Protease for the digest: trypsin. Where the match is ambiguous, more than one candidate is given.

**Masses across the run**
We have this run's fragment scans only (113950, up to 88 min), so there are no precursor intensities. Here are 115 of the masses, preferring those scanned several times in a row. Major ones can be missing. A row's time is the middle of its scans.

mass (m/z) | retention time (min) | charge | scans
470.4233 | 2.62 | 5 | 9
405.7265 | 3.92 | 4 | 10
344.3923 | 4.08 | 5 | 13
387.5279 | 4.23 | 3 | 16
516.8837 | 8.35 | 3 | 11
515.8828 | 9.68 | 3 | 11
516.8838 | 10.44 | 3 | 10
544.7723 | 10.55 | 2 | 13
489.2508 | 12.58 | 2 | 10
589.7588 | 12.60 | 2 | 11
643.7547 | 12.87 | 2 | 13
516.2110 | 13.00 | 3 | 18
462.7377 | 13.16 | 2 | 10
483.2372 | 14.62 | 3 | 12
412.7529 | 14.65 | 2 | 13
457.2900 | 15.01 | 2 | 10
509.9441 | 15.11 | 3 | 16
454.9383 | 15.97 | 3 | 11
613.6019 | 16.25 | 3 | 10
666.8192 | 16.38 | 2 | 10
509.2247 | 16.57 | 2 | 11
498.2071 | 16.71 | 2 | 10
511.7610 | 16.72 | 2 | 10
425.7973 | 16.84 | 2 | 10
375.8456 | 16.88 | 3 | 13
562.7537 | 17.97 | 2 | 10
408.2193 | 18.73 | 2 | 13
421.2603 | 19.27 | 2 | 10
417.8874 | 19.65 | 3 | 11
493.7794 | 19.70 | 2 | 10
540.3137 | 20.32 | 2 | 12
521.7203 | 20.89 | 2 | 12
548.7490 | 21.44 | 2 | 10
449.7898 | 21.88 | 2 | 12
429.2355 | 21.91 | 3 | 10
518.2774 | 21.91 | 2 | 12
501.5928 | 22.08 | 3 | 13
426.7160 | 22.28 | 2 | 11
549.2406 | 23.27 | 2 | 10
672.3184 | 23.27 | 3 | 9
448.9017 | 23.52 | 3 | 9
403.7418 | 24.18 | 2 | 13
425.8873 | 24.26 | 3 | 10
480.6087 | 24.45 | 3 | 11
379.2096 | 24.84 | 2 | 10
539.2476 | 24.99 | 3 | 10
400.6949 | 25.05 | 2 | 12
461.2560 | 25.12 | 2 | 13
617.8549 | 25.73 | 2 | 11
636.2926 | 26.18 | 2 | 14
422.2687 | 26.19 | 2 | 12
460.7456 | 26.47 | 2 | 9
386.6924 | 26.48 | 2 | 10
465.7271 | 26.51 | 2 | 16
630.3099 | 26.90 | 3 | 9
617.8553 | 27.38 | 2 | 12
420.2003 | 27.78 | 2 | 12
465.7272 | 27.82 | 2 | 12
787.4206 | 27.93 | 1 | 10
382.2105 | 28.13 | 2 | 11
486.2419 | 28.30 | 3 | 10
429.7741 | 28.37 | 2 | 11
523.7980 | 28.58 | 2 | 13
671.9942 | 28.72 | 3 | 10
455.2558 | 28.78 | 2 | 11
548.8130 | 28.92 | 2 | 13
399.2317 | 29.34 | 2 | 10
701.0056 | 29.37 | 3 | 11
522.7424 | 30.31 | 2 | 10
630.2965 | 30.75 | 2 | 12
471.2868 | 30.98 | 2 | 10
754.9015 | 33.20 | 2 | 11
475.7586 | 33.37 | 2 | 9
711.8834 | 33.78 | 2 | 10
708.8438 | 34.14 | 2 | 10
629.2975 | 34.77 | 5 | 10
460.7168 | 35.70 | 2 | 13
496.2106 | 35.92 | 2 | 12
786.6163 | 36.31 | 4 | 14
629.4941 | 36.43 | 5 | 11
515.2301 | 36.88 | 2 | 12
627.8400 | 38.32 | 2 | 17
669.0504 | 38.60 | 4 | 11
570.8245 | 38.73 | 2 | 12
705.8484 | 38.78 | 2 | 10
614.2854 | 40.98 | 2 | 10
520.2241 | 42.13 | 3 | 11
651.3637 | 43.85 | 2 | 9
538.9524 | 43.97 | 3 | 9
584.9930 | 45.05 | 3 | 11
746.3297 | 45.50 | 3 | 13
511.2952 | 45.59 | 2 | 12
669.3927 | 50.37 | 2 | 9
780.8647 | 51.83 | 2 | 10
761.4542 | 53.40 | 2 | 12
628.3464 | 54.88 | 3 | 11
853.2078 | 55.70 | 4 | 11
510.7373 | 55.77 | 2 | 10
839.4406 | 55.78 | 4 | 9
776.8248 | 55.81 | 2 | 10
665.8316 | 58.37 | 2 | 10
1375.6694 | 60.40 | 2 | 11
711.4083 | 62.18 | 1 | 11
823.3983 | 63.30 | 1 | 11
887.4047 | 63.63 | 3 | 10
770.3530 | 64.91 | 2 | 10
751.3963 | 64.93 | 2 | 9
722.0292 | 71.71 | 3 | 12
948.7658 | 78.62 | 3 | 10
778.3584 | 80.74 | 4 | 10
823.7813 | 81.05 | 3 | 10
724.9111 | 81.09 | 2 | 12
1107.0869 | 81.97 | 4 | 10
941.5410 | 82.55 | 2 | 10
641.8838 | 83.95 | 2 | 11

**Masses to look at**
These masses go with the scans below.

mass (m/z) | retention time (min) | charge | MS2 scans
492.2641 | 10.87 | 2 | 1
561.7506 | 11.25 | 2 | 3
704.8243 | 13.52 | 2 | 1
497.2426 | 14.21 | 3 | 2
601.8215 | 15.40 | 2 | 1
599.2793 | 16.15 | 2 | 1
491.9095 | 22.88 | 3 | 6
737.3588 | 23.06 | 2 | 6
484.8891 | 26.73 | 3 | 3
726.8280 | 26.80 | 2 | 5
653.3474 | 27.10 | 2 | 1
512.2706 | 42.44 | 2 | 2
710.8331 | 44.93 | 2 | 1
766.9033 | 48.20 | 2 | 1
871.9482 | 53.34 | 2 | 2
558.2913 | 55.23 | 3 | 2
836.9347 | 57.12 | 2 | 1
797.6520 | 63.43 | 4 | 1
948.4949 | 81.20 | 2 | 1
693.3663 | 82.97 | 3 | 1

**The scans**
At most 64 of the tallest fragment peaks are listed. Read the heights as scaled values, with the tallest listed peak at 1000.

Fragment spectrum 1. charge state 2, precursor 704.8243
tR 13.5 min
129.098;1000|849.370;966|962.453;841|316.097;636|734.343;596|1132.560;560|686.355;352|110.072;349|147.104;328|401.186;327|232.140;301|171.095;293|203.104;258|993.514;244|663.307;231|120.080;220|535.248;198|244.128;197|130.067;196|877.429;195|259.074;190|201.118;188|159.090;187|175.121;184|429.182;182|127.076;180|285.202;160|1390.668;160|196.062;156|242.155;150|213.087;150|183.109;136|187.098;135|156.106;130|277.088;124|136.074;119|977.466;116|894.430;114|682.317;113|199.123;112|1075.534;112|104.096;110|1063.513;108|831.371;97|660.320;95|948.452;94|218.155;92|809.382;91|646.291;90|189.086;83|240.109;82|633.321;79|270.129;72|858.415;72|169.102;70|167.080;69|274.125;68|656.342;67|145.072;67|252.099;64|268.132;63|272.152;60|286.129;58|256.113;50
Interpretation: EM(+15.99)GLLDAQTSDGR (prob. 99%)
Peak identities:
y1 175.121
internal TS 189.086
b2-CH4SO 213.087
y2 232.140
b2-H2O 259.074
b2 277.088
b3-H2O 316.097
b4-H2O 429.182
y5 535.248
y6 663.307
y7 734.343
y8 849.370
y9 962.453
y10 1075.534
y11 1132.560

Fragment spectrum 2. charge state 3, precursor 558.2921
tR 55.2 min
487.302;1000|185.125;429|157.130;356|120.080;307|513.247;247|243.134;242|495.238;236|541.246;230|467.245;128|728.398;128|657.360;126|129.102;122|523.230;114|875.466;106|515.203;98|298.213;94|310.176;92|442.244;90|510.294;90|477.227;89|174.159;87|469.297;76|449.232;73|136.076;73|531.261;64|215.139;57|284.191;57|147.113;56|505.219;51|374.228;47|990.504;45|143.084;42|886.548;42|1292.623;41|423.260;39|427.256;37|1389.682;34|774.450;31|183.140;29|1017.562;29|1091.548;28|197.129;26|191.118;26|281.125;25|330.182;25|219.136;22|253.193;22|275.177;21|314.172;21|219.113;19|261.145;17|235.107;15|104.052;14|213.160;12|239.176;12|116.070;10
Interpretation: AIVPSNTDFAFSLYK (prob. 99%)
Peak identities:
F immonium 120.080
y1-H2O 129.102
Y immonium 136.076
y1 147.113
b2 185.125
y2 310.176
y3 423.260
y4 510.294
y5 657.360
y6 728.398
y7 875.466
y8 990.504
y9 1091.548
y11 1292.623
y12 1389.682

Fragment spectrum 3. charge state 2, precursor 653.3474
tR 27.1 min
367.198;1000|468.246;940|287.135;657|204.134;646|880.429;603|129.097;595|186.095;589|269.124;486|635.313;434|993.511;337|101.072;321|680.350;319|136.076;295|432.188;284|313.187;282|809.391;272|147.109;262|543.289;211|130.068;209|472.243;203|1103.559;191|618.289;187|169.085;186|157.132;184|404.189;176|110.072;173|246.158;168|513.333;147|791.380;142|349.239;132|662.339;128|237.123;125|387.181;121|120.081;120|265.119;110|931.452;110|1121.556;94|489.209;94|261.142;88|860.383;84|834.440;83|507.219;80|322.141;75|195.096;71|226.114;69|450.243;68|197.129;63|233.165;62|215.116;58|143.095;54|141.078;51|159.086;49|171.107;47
Interpretation: ALQIAEHAPEAR (prob. 99%)
Peak identities:
Q immonium 101.072
H immonium 110.072
a2 157.132
y2 246.158
b3 313.187
y5 543.289
y6-H2O 662.339
y6 680.350
y7-H2O 791.380
y7 809.391
b8 834.440
y8 880.429
y9 993.511
y10-H2O 1103.559

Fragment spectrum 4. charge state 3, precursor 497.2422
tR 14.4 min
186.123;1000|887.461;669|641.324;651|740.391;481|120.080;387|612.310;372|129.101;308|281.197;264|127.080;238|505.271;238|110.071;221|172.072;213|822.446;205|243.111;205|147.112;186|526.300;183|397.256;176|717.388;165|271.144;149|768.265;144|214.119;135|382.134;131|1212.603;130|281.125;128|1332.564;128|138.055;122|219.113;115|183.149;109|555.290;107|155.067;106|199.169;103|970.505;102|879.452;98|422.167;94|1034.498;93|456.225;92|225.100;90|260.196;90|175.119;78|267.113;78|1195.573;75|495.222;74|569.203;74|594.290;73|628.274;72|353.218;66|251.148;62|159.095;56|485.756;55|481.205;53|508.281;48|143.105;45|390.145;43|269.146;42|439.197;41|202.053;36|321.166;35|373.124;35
Interpretation: NVGNAM(+15.99)FVDEHLK (prob. 99%)
Peak identities:
H immonium 110.071
F immonium 120.080
y1-H2O 129.101
y1 147.112
internal GN 172.072
a2 186.123
b2 214.119
y2 260.196
b3 271.144
y5++ 321.166
internal DEH 382.134
internal GNAM(+15.99) 390.145
y3 397.256
b5-NH3 439.197
b5 456.225
internal VDEH 481.205
internal DEHL 495.222
y4 526.300
y5 641.324
y6 740.391
y7 887.461
y8-CH4SO 970.505
y8 1034.498
y11-CH4SO 1212.603

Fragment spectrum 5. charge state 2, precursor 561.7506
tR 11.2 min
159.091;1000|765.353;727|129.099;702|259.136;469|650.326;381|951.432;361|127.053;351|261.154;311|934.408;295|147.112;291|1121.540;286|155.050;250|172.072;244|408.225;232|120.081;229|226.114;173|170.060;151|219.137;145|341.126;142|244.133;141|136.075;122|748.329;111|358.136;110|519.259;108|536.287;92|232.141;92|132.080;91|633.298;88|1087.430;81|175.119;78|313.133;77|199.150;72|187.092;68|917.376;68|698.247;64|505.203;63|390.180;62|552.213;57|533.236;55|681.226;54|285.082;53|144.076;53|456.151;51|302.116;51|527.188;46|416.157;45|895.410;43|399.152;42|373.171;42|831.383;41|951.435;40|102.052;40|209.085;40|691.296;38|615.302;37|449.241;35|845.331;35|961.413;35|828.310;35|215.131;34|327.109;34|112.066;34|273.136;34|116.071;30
Interpretation: GNWDNQFNK (prob. 99%)
Peak identities:
F immonium 120.081
a2 144.076
y1 147.112
W immonium 159.091
b2 172.072
y2-NH3 244.133
y2 261.154
internal WD 302.116
b3-NH3 341.126
internal DNQ 358.136
internal NQF 390.180
y3 408.225
internal NWD 416.157
b4-NH3 456.151
internal DNQF 505.203
y4-NH3 519.259
y8++ 533.236
y4 536.287
y5-NH3 633.298
y5 650.326
b6-NH3 698.247
y6-NH3 748.329
y6 765.353
b7-NH3 845.331
y7-NH3 934.408
y7 951.432

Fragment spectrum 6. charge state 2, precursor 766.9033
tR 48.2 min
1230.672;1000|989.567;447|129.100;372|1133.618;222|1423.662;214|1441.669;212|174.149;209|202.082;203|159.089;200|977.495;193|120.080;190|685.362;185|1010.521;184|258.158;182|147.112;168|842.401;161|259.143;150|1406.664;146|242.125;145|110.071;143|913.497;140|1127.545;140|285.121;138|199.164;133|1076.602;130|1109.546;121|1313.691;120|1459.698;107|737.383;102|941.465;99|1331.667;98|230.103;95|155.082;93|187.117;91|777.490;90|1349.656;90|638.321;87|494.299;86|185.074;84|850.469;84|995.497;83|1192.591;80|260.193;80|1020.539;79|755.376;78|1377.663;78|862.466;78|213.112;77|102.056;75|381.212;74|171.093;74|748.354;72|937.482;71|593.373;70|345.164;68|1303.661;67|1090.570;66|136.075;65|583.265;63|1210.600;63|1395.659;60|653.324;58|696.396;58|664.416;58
Interpretation: NSTPGSPDLAVLSFK (prob. 99%)
Peak identities:
F immonium 120.080
y1 147.112
b2 202.082
b3-H2O 285.121
y3 381.212
y4 494.299
y5 593.373
y7 777.490
y9 989.567
y10 1076.602
y11 1133.618
y12 1230.672
y13-H2O 1313.691

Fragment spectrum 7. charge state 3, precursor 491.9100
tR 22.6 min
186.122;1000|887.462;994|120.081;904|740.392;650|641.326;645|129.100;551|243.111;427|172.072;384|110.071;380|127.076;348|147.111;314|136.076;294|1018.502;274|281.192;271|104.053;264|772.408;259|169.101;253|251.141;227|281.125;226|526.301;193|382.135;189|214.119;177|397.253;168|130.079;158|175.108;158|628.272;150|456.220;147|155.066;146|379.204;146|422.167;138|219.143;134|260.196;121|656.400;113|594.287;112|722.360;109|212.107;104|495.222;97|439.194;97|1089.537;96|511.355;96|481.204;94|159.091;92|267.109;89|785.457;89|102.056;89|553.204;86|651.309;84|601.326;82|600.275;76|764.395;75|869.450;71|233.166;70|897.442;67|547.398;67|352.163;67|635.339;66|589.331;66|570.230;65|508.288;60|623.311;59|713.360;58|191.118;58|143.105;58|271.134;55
Against scan 4, the neutral mass is about 16.00 Da lighter. Recurring here: scan 4's b5, y1, y2, y3, y4, y5, y6 and y7. Shifted by that mass: that scan's y8 to 1018.502.
Interpretation: NVGNAMFVDEHLK (prob. 99%)
Peak identities:
E immonium 102.056
M immonium 104.053
H immonium 110.071
F immonium 120.081
y1-H2O 129.100
y1 147.111
internal GN 172.072
a2 186.122
b2 214.119
y2 260.196
internal EH 267.109
internal DEH 382.135
y3 397.253
b5-NH3 439.194
b5 456.220
internal VDEH 481.204
internal DEHL 495.222
y4-H2O 508.288
y4 526.301
b6-NH3 570.230
y5-H2O 623.311
y5 641.326
y6 740.392
y7-H2O 869.450
y7 887.462
y8 1018.502
y9 1089.537

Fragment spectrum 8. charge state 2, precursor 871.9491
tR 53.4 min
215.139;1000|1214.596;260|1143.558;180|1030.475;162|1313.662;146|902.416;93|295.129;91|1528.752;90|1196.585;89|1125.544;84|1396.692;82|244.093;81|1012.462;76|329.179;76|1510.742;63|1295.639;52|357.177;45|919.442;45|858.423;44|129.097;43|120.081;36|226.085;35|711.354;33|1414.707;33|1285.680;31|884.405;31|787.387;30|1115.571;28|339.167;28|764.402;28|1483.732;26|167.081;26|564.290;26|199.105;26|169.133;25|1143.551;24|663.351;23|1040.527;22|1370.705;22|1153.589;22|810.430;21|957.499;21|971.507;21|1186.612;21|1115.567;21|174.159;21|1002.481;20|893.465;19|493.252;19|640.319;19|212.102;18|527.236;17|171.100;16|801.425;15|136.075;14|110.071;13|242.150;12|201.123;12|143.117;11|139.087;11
Interpretation: ENLFFNHQLAVTNPV (prob. 99%)
Peak identities:
H immonium 110.071
F immonium 120.081
internal VT 201.123
internal NP 212.102
y2 215.139
b2-H2O 226.085
internal QL 242.150
b2 244.093
y3 329.179
b3-H2O 339.167
b3 357.177
internal NHQL 493.252
internal FNHQ 527.236
b7-H2O 884.405
b7 902.416
a8 1002.481
b8-H2O 1012.462
b8 1030.475
a9 1115.567
b9-H2O 1125.544
b9 1143.558
b10-H2O 1196.585
b10 1214.596
b11 1313.662
b12-H2O 1396.692
b12 1414.707
b13-H2O 1510.742
b13 1528.752

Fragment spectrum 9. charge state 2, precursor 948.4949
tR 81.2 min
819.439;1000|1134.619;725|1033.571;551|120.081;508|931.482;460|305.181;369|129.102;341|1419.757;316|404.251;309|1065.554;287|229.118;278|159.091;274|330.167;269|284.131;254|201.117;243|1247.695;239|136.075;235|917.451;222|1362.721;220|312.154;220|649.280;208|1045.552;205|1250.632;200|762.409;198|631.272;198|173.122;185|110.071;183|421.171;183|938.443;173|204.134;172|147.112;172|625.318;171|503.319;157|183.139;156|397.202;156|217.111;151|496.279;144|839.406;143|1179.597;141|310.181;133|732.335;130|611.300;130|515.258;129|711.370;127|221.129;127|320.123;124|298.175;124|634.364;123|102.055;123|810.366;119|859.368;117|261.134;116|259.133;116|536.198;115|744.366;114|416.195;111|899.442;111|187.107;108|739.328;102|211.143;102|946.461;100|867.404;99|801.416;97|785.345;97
Interpretation: IDTFGDLTTIGGAMVVTGK (prob. 99%)
Peak identities:
F immonium 120.081
y1-H2O 129.102
y1 147.112
y2-NH3 187.107
y2 204.134
b2 229.118
y3 305.181
b3-H2O 312.154
internal FGD 320.123
b3 330.167
y4 404.251
internal DTFG 421.171
y5 503.319
b6-H2O 631.272
y6 634.364
b6 649.280
b7-H2O 744.366
y8 762.409
y9-H2O 801.416
y9 819.439
b9-H2O 946.461
y11 1033.571
y12 1134.619
y13 1247.695
y14 1362.721
y15 1419.757

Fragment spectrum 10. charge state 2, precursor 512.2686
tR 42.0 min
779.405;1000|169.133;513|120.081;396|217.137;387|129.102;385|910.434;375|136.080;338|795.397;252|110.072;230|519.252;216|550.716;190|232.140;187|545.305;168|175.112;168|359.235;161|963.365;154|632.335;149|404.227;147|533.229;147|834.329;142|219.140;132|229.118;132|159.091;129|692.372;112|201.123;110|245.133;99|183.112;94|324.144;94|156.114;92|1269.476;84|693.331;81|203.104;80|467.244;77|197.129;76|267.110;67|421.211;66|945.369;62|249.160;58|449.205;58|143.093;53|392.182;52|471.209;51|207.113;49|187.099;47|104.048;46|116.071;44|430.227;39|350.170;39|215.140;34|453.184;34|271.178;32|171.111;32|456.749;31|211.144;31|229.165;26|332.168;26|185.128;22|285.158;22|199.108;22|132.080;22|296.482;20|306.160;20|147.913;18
Interpretation: LMSFADAIR (prob. 98%)
Peak identities:
F immonium 120.081
a2 217.137
b2 245.133
y2-NH3 271.178
b3 332.168
y3 359.235
y5 545.305
y6 692.372
y7 779.405
y8 910.434

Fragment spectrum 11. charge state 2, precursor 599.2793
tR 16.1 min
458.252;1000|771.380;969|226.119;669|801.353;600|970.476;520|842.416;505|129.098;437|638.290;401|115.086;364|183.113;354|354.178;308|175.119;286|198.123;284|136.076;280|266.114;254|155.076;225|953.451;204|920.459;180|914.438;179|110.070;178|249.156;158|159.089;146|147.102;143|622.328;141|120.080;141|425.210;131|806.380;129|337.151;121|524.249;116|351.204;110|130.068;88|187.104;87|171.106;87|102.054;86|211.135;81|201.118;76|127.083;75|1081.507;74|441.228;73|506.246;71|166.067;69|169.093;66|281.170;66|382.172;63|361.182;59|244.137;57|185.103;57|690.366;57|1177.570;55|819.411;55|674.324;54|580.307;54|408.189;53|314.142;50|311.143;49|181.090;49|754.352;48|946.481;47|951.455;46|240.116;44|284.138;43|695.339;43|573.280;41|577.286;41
Interpretation: EGPLYNYADR (prob. 99%)
Peak identities:
a1 102.054
Y immonium 136.076
y1 175.119
b3-H2O 266.114
y3 361.182
y8++ 506.246
y4 524.249
y5 638.290
b6 674.324
y6 801.353
y7 914.438

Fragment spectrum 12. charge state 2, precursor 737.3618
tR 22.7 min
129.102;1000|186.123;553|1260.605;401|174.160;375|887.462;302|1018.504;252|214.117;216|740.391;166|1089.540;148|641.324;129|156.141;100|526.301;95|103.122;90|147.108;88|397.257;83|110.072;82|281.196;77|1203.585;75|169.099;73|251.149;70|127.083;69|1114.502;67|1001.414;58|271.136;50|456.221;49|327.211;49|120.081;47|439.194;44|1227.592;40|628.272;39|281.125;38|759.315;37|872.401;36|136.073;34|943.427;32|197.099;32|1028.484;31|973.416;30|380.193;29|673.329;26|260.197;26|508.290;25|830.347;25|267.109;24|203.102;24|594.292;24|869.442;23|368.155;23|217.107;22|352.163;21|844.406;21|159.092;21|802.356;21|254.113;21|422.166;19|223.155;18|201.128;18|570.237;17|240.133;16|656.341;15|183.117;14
Same neutral mass as scan 7, at another charge and at about the same time. The peaks in common include that scan's y2, y3, y4, y5, y6, y7, y8 and y9.
Interpretation: NVGNAMFVDEHLK (prob. 99%)
Peak identities:
H immonium 110.072
F immonium 120.081
y1-H2O 129.102
a2 186.123
b2 214.117
internal HL-CO 223.155
internal HL 251.149
b3-NH3 254.113
y2 260.197
internal EH 267.109
b3 271.136
b4-NH3 368.155
internal EHL 380.193
y3 397.257
b5-NH3 439.194
b5 456.221
y4-H2O 508.290
y4 526.301
b6-NH3 570.237
y5 641.324
y6 740.391
y7-H2O 869.442
y7 887.462
y8 1018.504
y9 1089.540
y10 1203.585
y11 1260.605

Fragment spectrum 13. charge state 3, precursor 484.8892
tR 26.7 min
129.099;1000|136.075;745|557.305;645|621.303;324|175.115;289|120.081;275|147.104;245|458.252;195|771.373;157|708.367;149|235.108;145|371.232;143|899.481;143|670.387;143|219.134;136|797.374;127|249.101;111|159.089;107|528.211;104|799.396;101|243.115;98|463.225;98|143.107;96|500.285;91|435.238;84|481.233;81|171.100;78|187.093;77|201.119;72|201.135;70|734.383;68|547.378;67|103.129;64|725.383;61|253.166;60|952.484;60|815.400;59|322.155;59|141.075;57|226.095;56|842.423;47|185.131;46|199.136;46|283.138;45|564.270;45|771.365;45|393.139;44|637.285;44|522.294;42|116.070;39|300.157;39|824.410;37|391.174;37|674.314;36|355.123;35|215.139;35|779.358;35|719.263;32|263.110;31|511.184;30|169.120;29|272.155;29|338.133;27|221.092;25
Interpretation: M(+15.99)TSGYYLGEIM(+15.99)R (prob. 99%)
Peak identities:
Y immonium 136.075
a2 221.092
y2 322.155
b4 393.139
y3 435.238
y5-CH4SO 557.305
y4 564.270
y5 621.303
y6-CH4SO 670.387
b6 719.263
y6 734.383

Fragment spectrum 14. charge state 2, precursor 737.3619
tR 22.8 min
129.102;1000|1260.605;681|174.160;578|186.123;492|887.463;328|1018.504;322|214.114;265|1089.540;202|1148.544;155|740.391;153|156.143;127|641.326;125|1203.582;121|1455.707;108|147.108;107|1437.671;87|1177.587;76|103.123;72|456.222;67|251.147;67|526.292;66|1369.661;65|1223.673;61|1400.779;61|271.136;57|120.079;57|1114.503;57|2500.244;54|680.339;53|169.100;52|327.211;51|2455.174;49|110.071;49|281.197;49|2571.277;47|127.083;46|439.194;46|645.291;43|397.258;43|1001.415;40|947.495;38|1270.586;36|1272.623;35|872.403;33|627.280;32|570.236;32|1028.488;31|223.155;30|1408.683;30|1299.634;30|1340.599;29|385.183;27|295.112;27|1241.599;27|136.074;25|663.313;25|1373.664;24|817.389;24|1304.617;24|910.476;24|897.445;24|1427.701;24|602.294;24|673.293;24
The same precursor as scan 12 and at about the same time. Recurring here: that scan's y3, y5, y6, y7, y8, y9, y10 and y11.
Interpretation: NVGNAMFVDEHLK (prob. 99%)
Peak identities:
H immonium 110.071
F immonium 120.079
y1-H2O 129.102
a2 186.123
b4 385.183
y3 397.258
b5-NH3 439.194
b5 456.222
b6-NH3 570.236
y10++ 602.294
y5 641.326
y12++ 680.339
y6 740.391
y7 887.463
y8 1018.504
y9 1089.540
y10 1203.582
y11 1260.605

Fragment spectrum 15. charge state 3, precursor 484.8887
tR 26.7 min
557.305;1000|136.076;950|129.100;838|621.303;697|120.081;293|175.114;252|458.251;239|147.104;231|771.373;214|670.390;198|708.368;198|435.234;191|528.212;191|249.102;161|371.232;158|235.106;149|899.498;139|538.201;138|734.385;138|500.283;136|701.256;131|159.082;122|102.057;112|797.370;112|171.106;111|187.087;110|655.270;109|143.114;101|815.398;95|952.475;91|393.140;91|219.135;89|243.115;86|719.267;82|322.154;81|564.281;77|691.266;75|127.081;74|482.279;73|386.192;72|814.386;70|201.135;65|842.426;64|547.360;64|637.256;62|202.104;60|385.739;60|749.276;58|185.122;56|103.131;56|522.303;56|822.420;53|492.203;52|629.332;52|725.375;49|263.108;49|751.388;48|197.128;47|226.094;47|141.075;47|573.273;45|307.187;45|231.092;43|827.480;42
The same precursor as scan 13 and at about the same time. Recurring here: that scan's b4, b6, y2, y3, y4, y5 and y6.
Interpretation: M(+15.99)TSGYYLGEIM(+15.99)R (prob. 99%)
Peak identities:
Y immonium 136.076
y2 322.154
b4 393.140
y3 435.234
y4-CH4SO 500.283
b5-H2O 538.201
y5-CH4SO 557.305
y4 564.281
y5 621.303
b6-CH4SO 655.270
y6-CH4SO 670.390
b6-H2O 701.256
b6 719.267
y6 734.385

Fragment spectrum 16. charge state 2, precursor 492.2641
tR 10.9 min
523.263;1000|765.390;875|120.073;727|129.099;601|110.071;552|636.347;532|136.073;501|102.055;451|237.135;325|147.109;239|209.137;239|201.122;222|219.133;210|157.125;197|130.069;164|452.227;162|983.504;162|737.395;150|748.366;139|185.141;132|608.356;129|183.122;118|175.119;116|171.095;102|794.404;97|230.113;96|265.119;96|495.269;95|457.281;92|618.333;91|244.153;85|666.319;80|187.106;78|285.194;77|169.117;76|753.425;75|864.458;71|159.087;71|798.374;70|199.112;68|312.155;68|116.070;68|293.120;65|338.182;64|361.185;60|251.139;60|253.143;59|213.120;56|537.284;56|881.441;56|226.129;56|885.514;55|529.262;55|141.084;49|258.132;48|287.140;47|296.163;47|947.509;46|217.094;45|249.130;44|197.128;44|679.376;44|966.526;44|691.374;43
Interpretation: HVTNALEVT (prob. 99%)
Peak identities:
y1-H2O 102.055
H immonium 110.071
y2-H2O 201.122
a2 209.137
y2 219.133
b2 237.135
b3 338.182
b4 452.227
a5 495.269
b5 523.263
a6 608.356
b6-H2O 618.333
b6 636.347
a7 737.395
b7-NH3 748.366
b7 765.390
b8 864.458

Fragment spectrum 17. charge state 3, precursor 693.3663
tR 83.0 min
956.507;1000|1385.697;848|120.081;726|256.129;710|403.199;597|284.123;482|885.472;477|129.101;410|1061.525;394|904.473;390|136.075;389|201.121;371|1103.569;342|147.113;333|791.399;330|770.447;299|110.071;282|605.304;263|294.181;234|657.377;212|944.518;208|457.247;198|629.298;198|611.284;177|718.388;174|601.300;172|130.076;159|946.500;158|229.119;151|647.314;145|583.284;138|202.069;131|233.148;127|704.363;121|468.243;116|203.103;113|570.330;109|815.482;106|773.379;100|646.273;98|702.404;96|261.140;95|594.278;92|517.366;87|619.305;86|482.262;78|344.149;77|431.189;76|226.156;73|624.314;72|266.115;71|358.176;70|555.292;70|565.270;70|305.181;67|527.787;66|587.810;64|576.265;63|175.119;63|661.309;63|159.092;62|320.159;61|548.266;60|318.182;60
Interpretation: KPYSLDSLLDDLLHYASK (prob. 99%)
Peak identities:
H immonium 110.071
y1-H2O 129.101
Y immonium 136.075
y1 147.113
b2 226.156
y3 305.181
y4 468.243
internal PYSLD 576.265
y10++ 587.810
y5 605.304
b11++ 624.314
b6 704.363
y6 718.388
b7-H2O 773.379
b7 791.399
b8 904.473
y8 946.500
y9 1061.525

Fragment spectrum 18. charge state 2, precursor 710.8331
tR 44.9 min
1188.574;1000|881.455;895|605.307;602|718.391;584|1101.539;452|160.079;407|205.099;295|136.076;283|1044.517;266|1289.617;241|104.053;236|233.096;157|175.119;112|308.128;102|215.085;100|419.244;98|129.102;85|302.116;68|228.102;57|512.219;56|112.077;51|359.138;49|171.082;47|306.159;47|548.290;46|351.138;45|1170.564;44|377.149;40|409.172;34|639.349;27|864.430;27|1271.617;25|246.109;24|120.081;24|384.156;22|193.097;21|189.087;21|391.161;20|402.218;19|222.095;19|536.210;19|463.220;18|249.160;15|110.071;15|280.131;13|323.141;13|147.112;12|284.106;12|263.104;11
Interpretation: MTSGYYLGEIMR (prob. 99%)
Peak identities:
M immonium 104.053
Y immonium 136.076
y1 175.119
internal TS 189.087
a2 205.099
b2-H2O 215.085
b2 233.096
internal TSG 246.109
b3-H2O 302.116
y2 306.159
b4-H2O 359.138
b4 377.149
internal GYY 384.156
y3-NH3 402.218
internal TSGY 409.172
y3 419.244
internal YLGE 463.220
y4 548.290
y5 605.307
y6 718.391
y7-NH3 864.430
y7 881.455
y8 1044.517
y9 1101.539
y10-H2O 1170.564
y10 1188.574
y11-H2O 1271.617
y11 1289.617

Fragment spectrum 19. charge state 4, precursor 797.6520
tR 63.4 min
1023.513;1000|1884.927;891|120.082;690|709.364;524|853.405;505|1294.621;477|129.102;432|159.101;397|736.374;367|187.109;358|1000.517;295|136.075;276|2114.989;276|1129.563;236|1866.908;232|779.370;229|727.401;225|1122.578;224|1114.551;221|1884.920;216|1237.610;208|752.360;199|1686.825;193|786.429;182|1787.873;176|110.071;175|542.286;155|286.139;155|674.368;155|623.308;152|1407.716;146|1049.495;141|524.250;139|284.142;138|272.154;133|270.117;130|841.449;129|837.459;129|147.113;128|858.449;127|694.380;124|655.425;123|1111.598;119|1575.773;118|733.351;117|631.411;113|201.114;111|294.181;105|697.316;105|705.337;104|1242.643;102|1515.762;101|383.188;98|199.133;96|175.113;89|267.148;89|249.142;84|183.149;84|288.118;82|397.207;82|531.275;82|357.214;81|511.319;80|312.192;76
Interpretation: EGTLPLTFVLDDPTGNSWIEYKPGEAAHK selected as M+2 (prob. 99%)
Peak identities:
H immonium 110.071
F immonium 120.082
y1-H2O 129.102
Y immonium 136.075
y1 147.113
y2-NH3 267.148
b3 288.118
internal TLP-H2O 294.181
internal TLP 312.192
b4-H2O 383.188
b7-H2O 694.380
y7 709.364
y8 837.459
b8-H2O 841.449
y9 1000.517
y19-NH3++ 1049.495
y20++ 1114.551
y10 1129.563
y22++ 1237.610
y11 1242.643
y13 1515.762
y15 1686.825
y16 1787.873
y17-H2O 1866.908
y17 1884.927
y19 2114.989

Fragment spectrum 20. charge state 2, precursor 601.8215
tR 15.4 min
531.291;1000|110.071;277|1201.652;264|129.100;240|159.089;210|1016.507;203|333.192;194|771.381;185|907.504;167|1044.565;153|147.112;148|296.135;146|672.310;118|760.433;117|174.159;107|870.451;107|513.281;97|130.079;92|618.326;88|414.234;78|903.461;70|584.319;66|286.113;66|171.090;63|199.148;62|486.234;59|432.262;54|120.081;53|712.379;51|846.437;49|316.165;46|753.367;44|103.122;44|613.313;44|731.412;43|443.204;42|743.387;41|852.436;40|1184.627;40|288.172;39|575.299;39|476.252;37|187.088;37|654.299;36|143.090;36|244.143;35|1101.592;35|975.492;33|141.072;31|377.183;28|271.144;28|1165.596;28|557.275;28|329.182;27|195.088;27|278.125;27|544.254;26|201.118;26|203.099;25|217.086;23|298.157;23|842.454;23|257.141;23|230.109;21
Interpretation: TGHFTQVVWK (prob. 99%)
Peak identities:
H immonium 110.071
F immonium 120.081
y1 147.112
W immonium 159.089
b3-H2O 278.125
b3 296.135
y2-NH3 316.165
internal TQV 329.182
y2 333.192
b7-H2O++ 377.183
y3 432.262
b4 443.204
internal FTQV 476.252
internal QVVW 513.281
b5 544.254
b6-H2O 654.299
b6 672.310
a7 743.387
b7-H2O 753.367
y6 760.433
b7 771.381
a8 842.454
b8-H2O 852.436
b8 870.451
y7 907.504
y8 1044.565
y9 1101.592

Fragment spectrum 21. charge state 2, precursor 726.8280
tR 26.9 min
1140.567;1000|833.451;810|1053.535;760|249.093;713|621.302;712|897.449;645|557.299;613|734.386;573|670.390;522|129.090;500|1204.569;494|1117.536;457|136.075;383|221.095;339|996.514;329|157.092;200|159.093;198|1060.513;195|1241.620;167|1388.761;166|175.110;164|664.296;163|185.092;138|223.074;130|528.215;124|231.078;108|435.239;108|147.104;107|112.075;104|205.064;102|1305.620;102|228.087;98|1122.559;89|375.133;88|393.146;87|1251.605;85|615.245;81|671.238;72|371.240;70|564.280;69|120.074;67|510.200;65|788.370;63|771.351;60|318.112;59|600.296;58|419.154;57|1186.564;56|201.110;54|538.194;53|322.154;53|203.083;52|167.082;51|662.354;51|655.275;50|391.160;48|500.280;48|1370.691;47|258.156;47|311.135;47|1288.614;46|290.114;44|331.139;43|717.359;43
Same neutral mass as scan 15, in a different charge state and at about the same time. Shared peaks include scan 15's b4, y2, y3, y4, y5 and y6.
Interpretation: M(+15.99)TSGYYLGEIM(+15.99)R (prob. 99%)
Peak identities:
Y immonium 136.075
b2-CH4SO 185.092
a2 221.095
b2-H2O 231.078
b2 249.093
y2-CH4SO 258.156
b3-H2O 318.112
y2 322.154
y3-CH4SO 371.240
b4-H2O 375.133
b4 393.146
y3 435.239
y4-CH4SO 500.280
b5-H2O 538.194
y4 564.280
y5 621.302
b6-CH4SO 655.275
y6-CH4SO 670.390
y6-NH3 717.359
y6 734.386
y7-CH4SO 833.451
y7 897.449
y8-CH4SO 996.514
y9-CH4SO 1053.535
y8 1060.513
y9 1117.536
y10-CH4SO 1140.567
y10-H2O 1186.564
y10 1204.569
y11-CH4SO 1241.620
y11 1305.620

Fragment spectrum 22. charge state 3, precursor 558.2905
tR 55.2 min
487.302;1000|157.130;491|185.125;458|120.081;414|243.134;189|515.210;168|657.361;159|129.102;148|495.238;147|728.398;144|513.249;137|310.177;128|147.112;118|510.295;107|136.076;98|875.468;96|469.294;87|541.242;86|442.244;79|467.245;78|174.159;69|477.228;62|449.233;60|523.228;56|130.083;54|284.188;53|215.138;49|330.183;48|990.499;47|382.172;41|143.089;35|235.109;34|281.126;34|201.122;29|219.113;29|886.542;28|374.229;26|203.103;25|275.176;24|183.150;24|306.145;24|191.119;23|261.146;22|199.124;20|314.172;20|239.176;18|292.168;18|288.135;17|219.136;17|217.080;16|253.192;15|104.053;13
Same precursor as scan 2 and at about the same time. Recurring here: that scan's b2, y1, y2, y4, y5, y6, y7 and y8.
Interpretation: AIVPSNTDFAFSLYK (prob. 99%)
Peak identities:
F immonium 120.081
y1-H2O 129.102
Y immonium 136.076
y1 147.112
b2 185.125
internal AFS-H2O 288.135
y2-H2O 292.168
internal AFS 306.145
y2 310.177
y4 510.295
internal PSNTD 515.210
y5 657.361
y6 728.398
y7 875.468
y8 990.499

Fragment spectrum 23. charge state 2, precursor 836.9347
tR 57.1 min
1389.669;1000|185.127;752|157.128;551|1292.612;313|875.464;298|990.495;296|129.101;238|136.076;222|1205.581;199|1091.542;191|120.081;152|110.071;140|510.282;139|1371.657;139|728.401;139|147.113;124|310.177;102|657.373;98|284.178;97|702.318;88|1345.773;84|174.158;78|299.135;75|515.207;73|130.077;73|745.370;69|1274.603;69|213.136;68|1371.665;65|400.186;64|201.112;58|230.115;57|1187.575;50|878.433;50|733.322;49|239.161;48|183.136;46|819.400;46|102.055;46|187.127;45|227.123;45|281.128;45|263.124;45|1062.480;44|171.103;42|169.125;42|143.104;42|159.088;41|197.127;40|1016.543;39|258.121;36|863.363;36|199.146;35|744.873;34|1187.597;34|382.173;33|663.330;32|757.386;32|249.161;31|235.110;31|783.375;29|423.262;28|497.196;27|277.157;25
Same neutral mass as scan 2, at another charge, but 2 min later. Shared peaks include that scan's y3, y5, y6, y7, y8, y9, y11 and y12.
Interpretation: AIVPSNTDFAFSLYK (prob. 99%)
Peak identities:
F immonium 120.081
y1-H2O 129.101
Y immonium 136.076
y1 147.113
b2 185.127
internal VP 197.127
internal FS 235.110
internal LY-CO 249.161
internal LY 277.157
internal PSN 299.135
y2 310.177
internal PSNT 400.186
y3 423.262
internal PSNTD 515.207
y5 657.373
y6 728.401
y13++ 744.873
y7 875.464
y8 990.495
y9 1091.542
y10-H2O 1187.575
y10 1205.581
y11-H2O 1274.603
y11 1292.612
y12-H2O 1371.657
y12 1389.669

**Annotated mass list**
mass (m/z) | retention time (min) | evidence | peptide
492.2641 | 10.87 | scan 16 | HVTNALEVT
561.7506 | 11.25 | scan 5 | GNWDNQFNK
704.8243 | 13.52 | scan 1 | EM(+15.99)GLLDAQTSDGR
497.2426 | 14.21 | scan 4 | NVGNAM(+15.99)FVDEHLK
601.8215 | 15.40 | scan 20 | TGHFTQVVWK
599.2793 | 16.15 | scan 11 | EGPLYNYADR
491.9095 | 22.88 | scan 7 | NVGNAMFVDEHLK
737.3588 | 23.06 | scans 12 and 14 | NVGNAMFVDEHLK
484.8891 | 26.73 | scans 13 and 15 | M(+15.99)TSGYYLGEIM(+15.99)R
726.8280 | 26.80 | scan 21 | M(+15.99)TSGYYLGEIM(+15.99)R
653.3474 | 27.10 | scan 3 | ALQIAEHAPEAR
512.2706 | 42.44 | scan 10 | LMSFADAIR
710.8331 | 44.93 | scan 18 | MTSGYYLGEIMR
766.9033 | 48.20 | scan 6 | NSTPGSPDLAVLSFK
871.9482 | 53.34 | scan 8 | ENLFFNHQLAVTNPV
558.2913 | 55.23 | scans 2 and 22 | AIVPSNTDFAFSLYK
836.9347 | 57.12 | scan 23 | AIVPSNTDFAFSLYK
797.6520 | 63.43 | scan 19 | EGTLPLTFVLDDPTGNSWIEYKPGEAAHK selected as M+2
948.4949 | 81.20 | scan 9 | IDTFGDLTTIGGAMVVTGK
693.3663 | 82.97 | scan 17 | KPYSLDSLLDDLLHYASK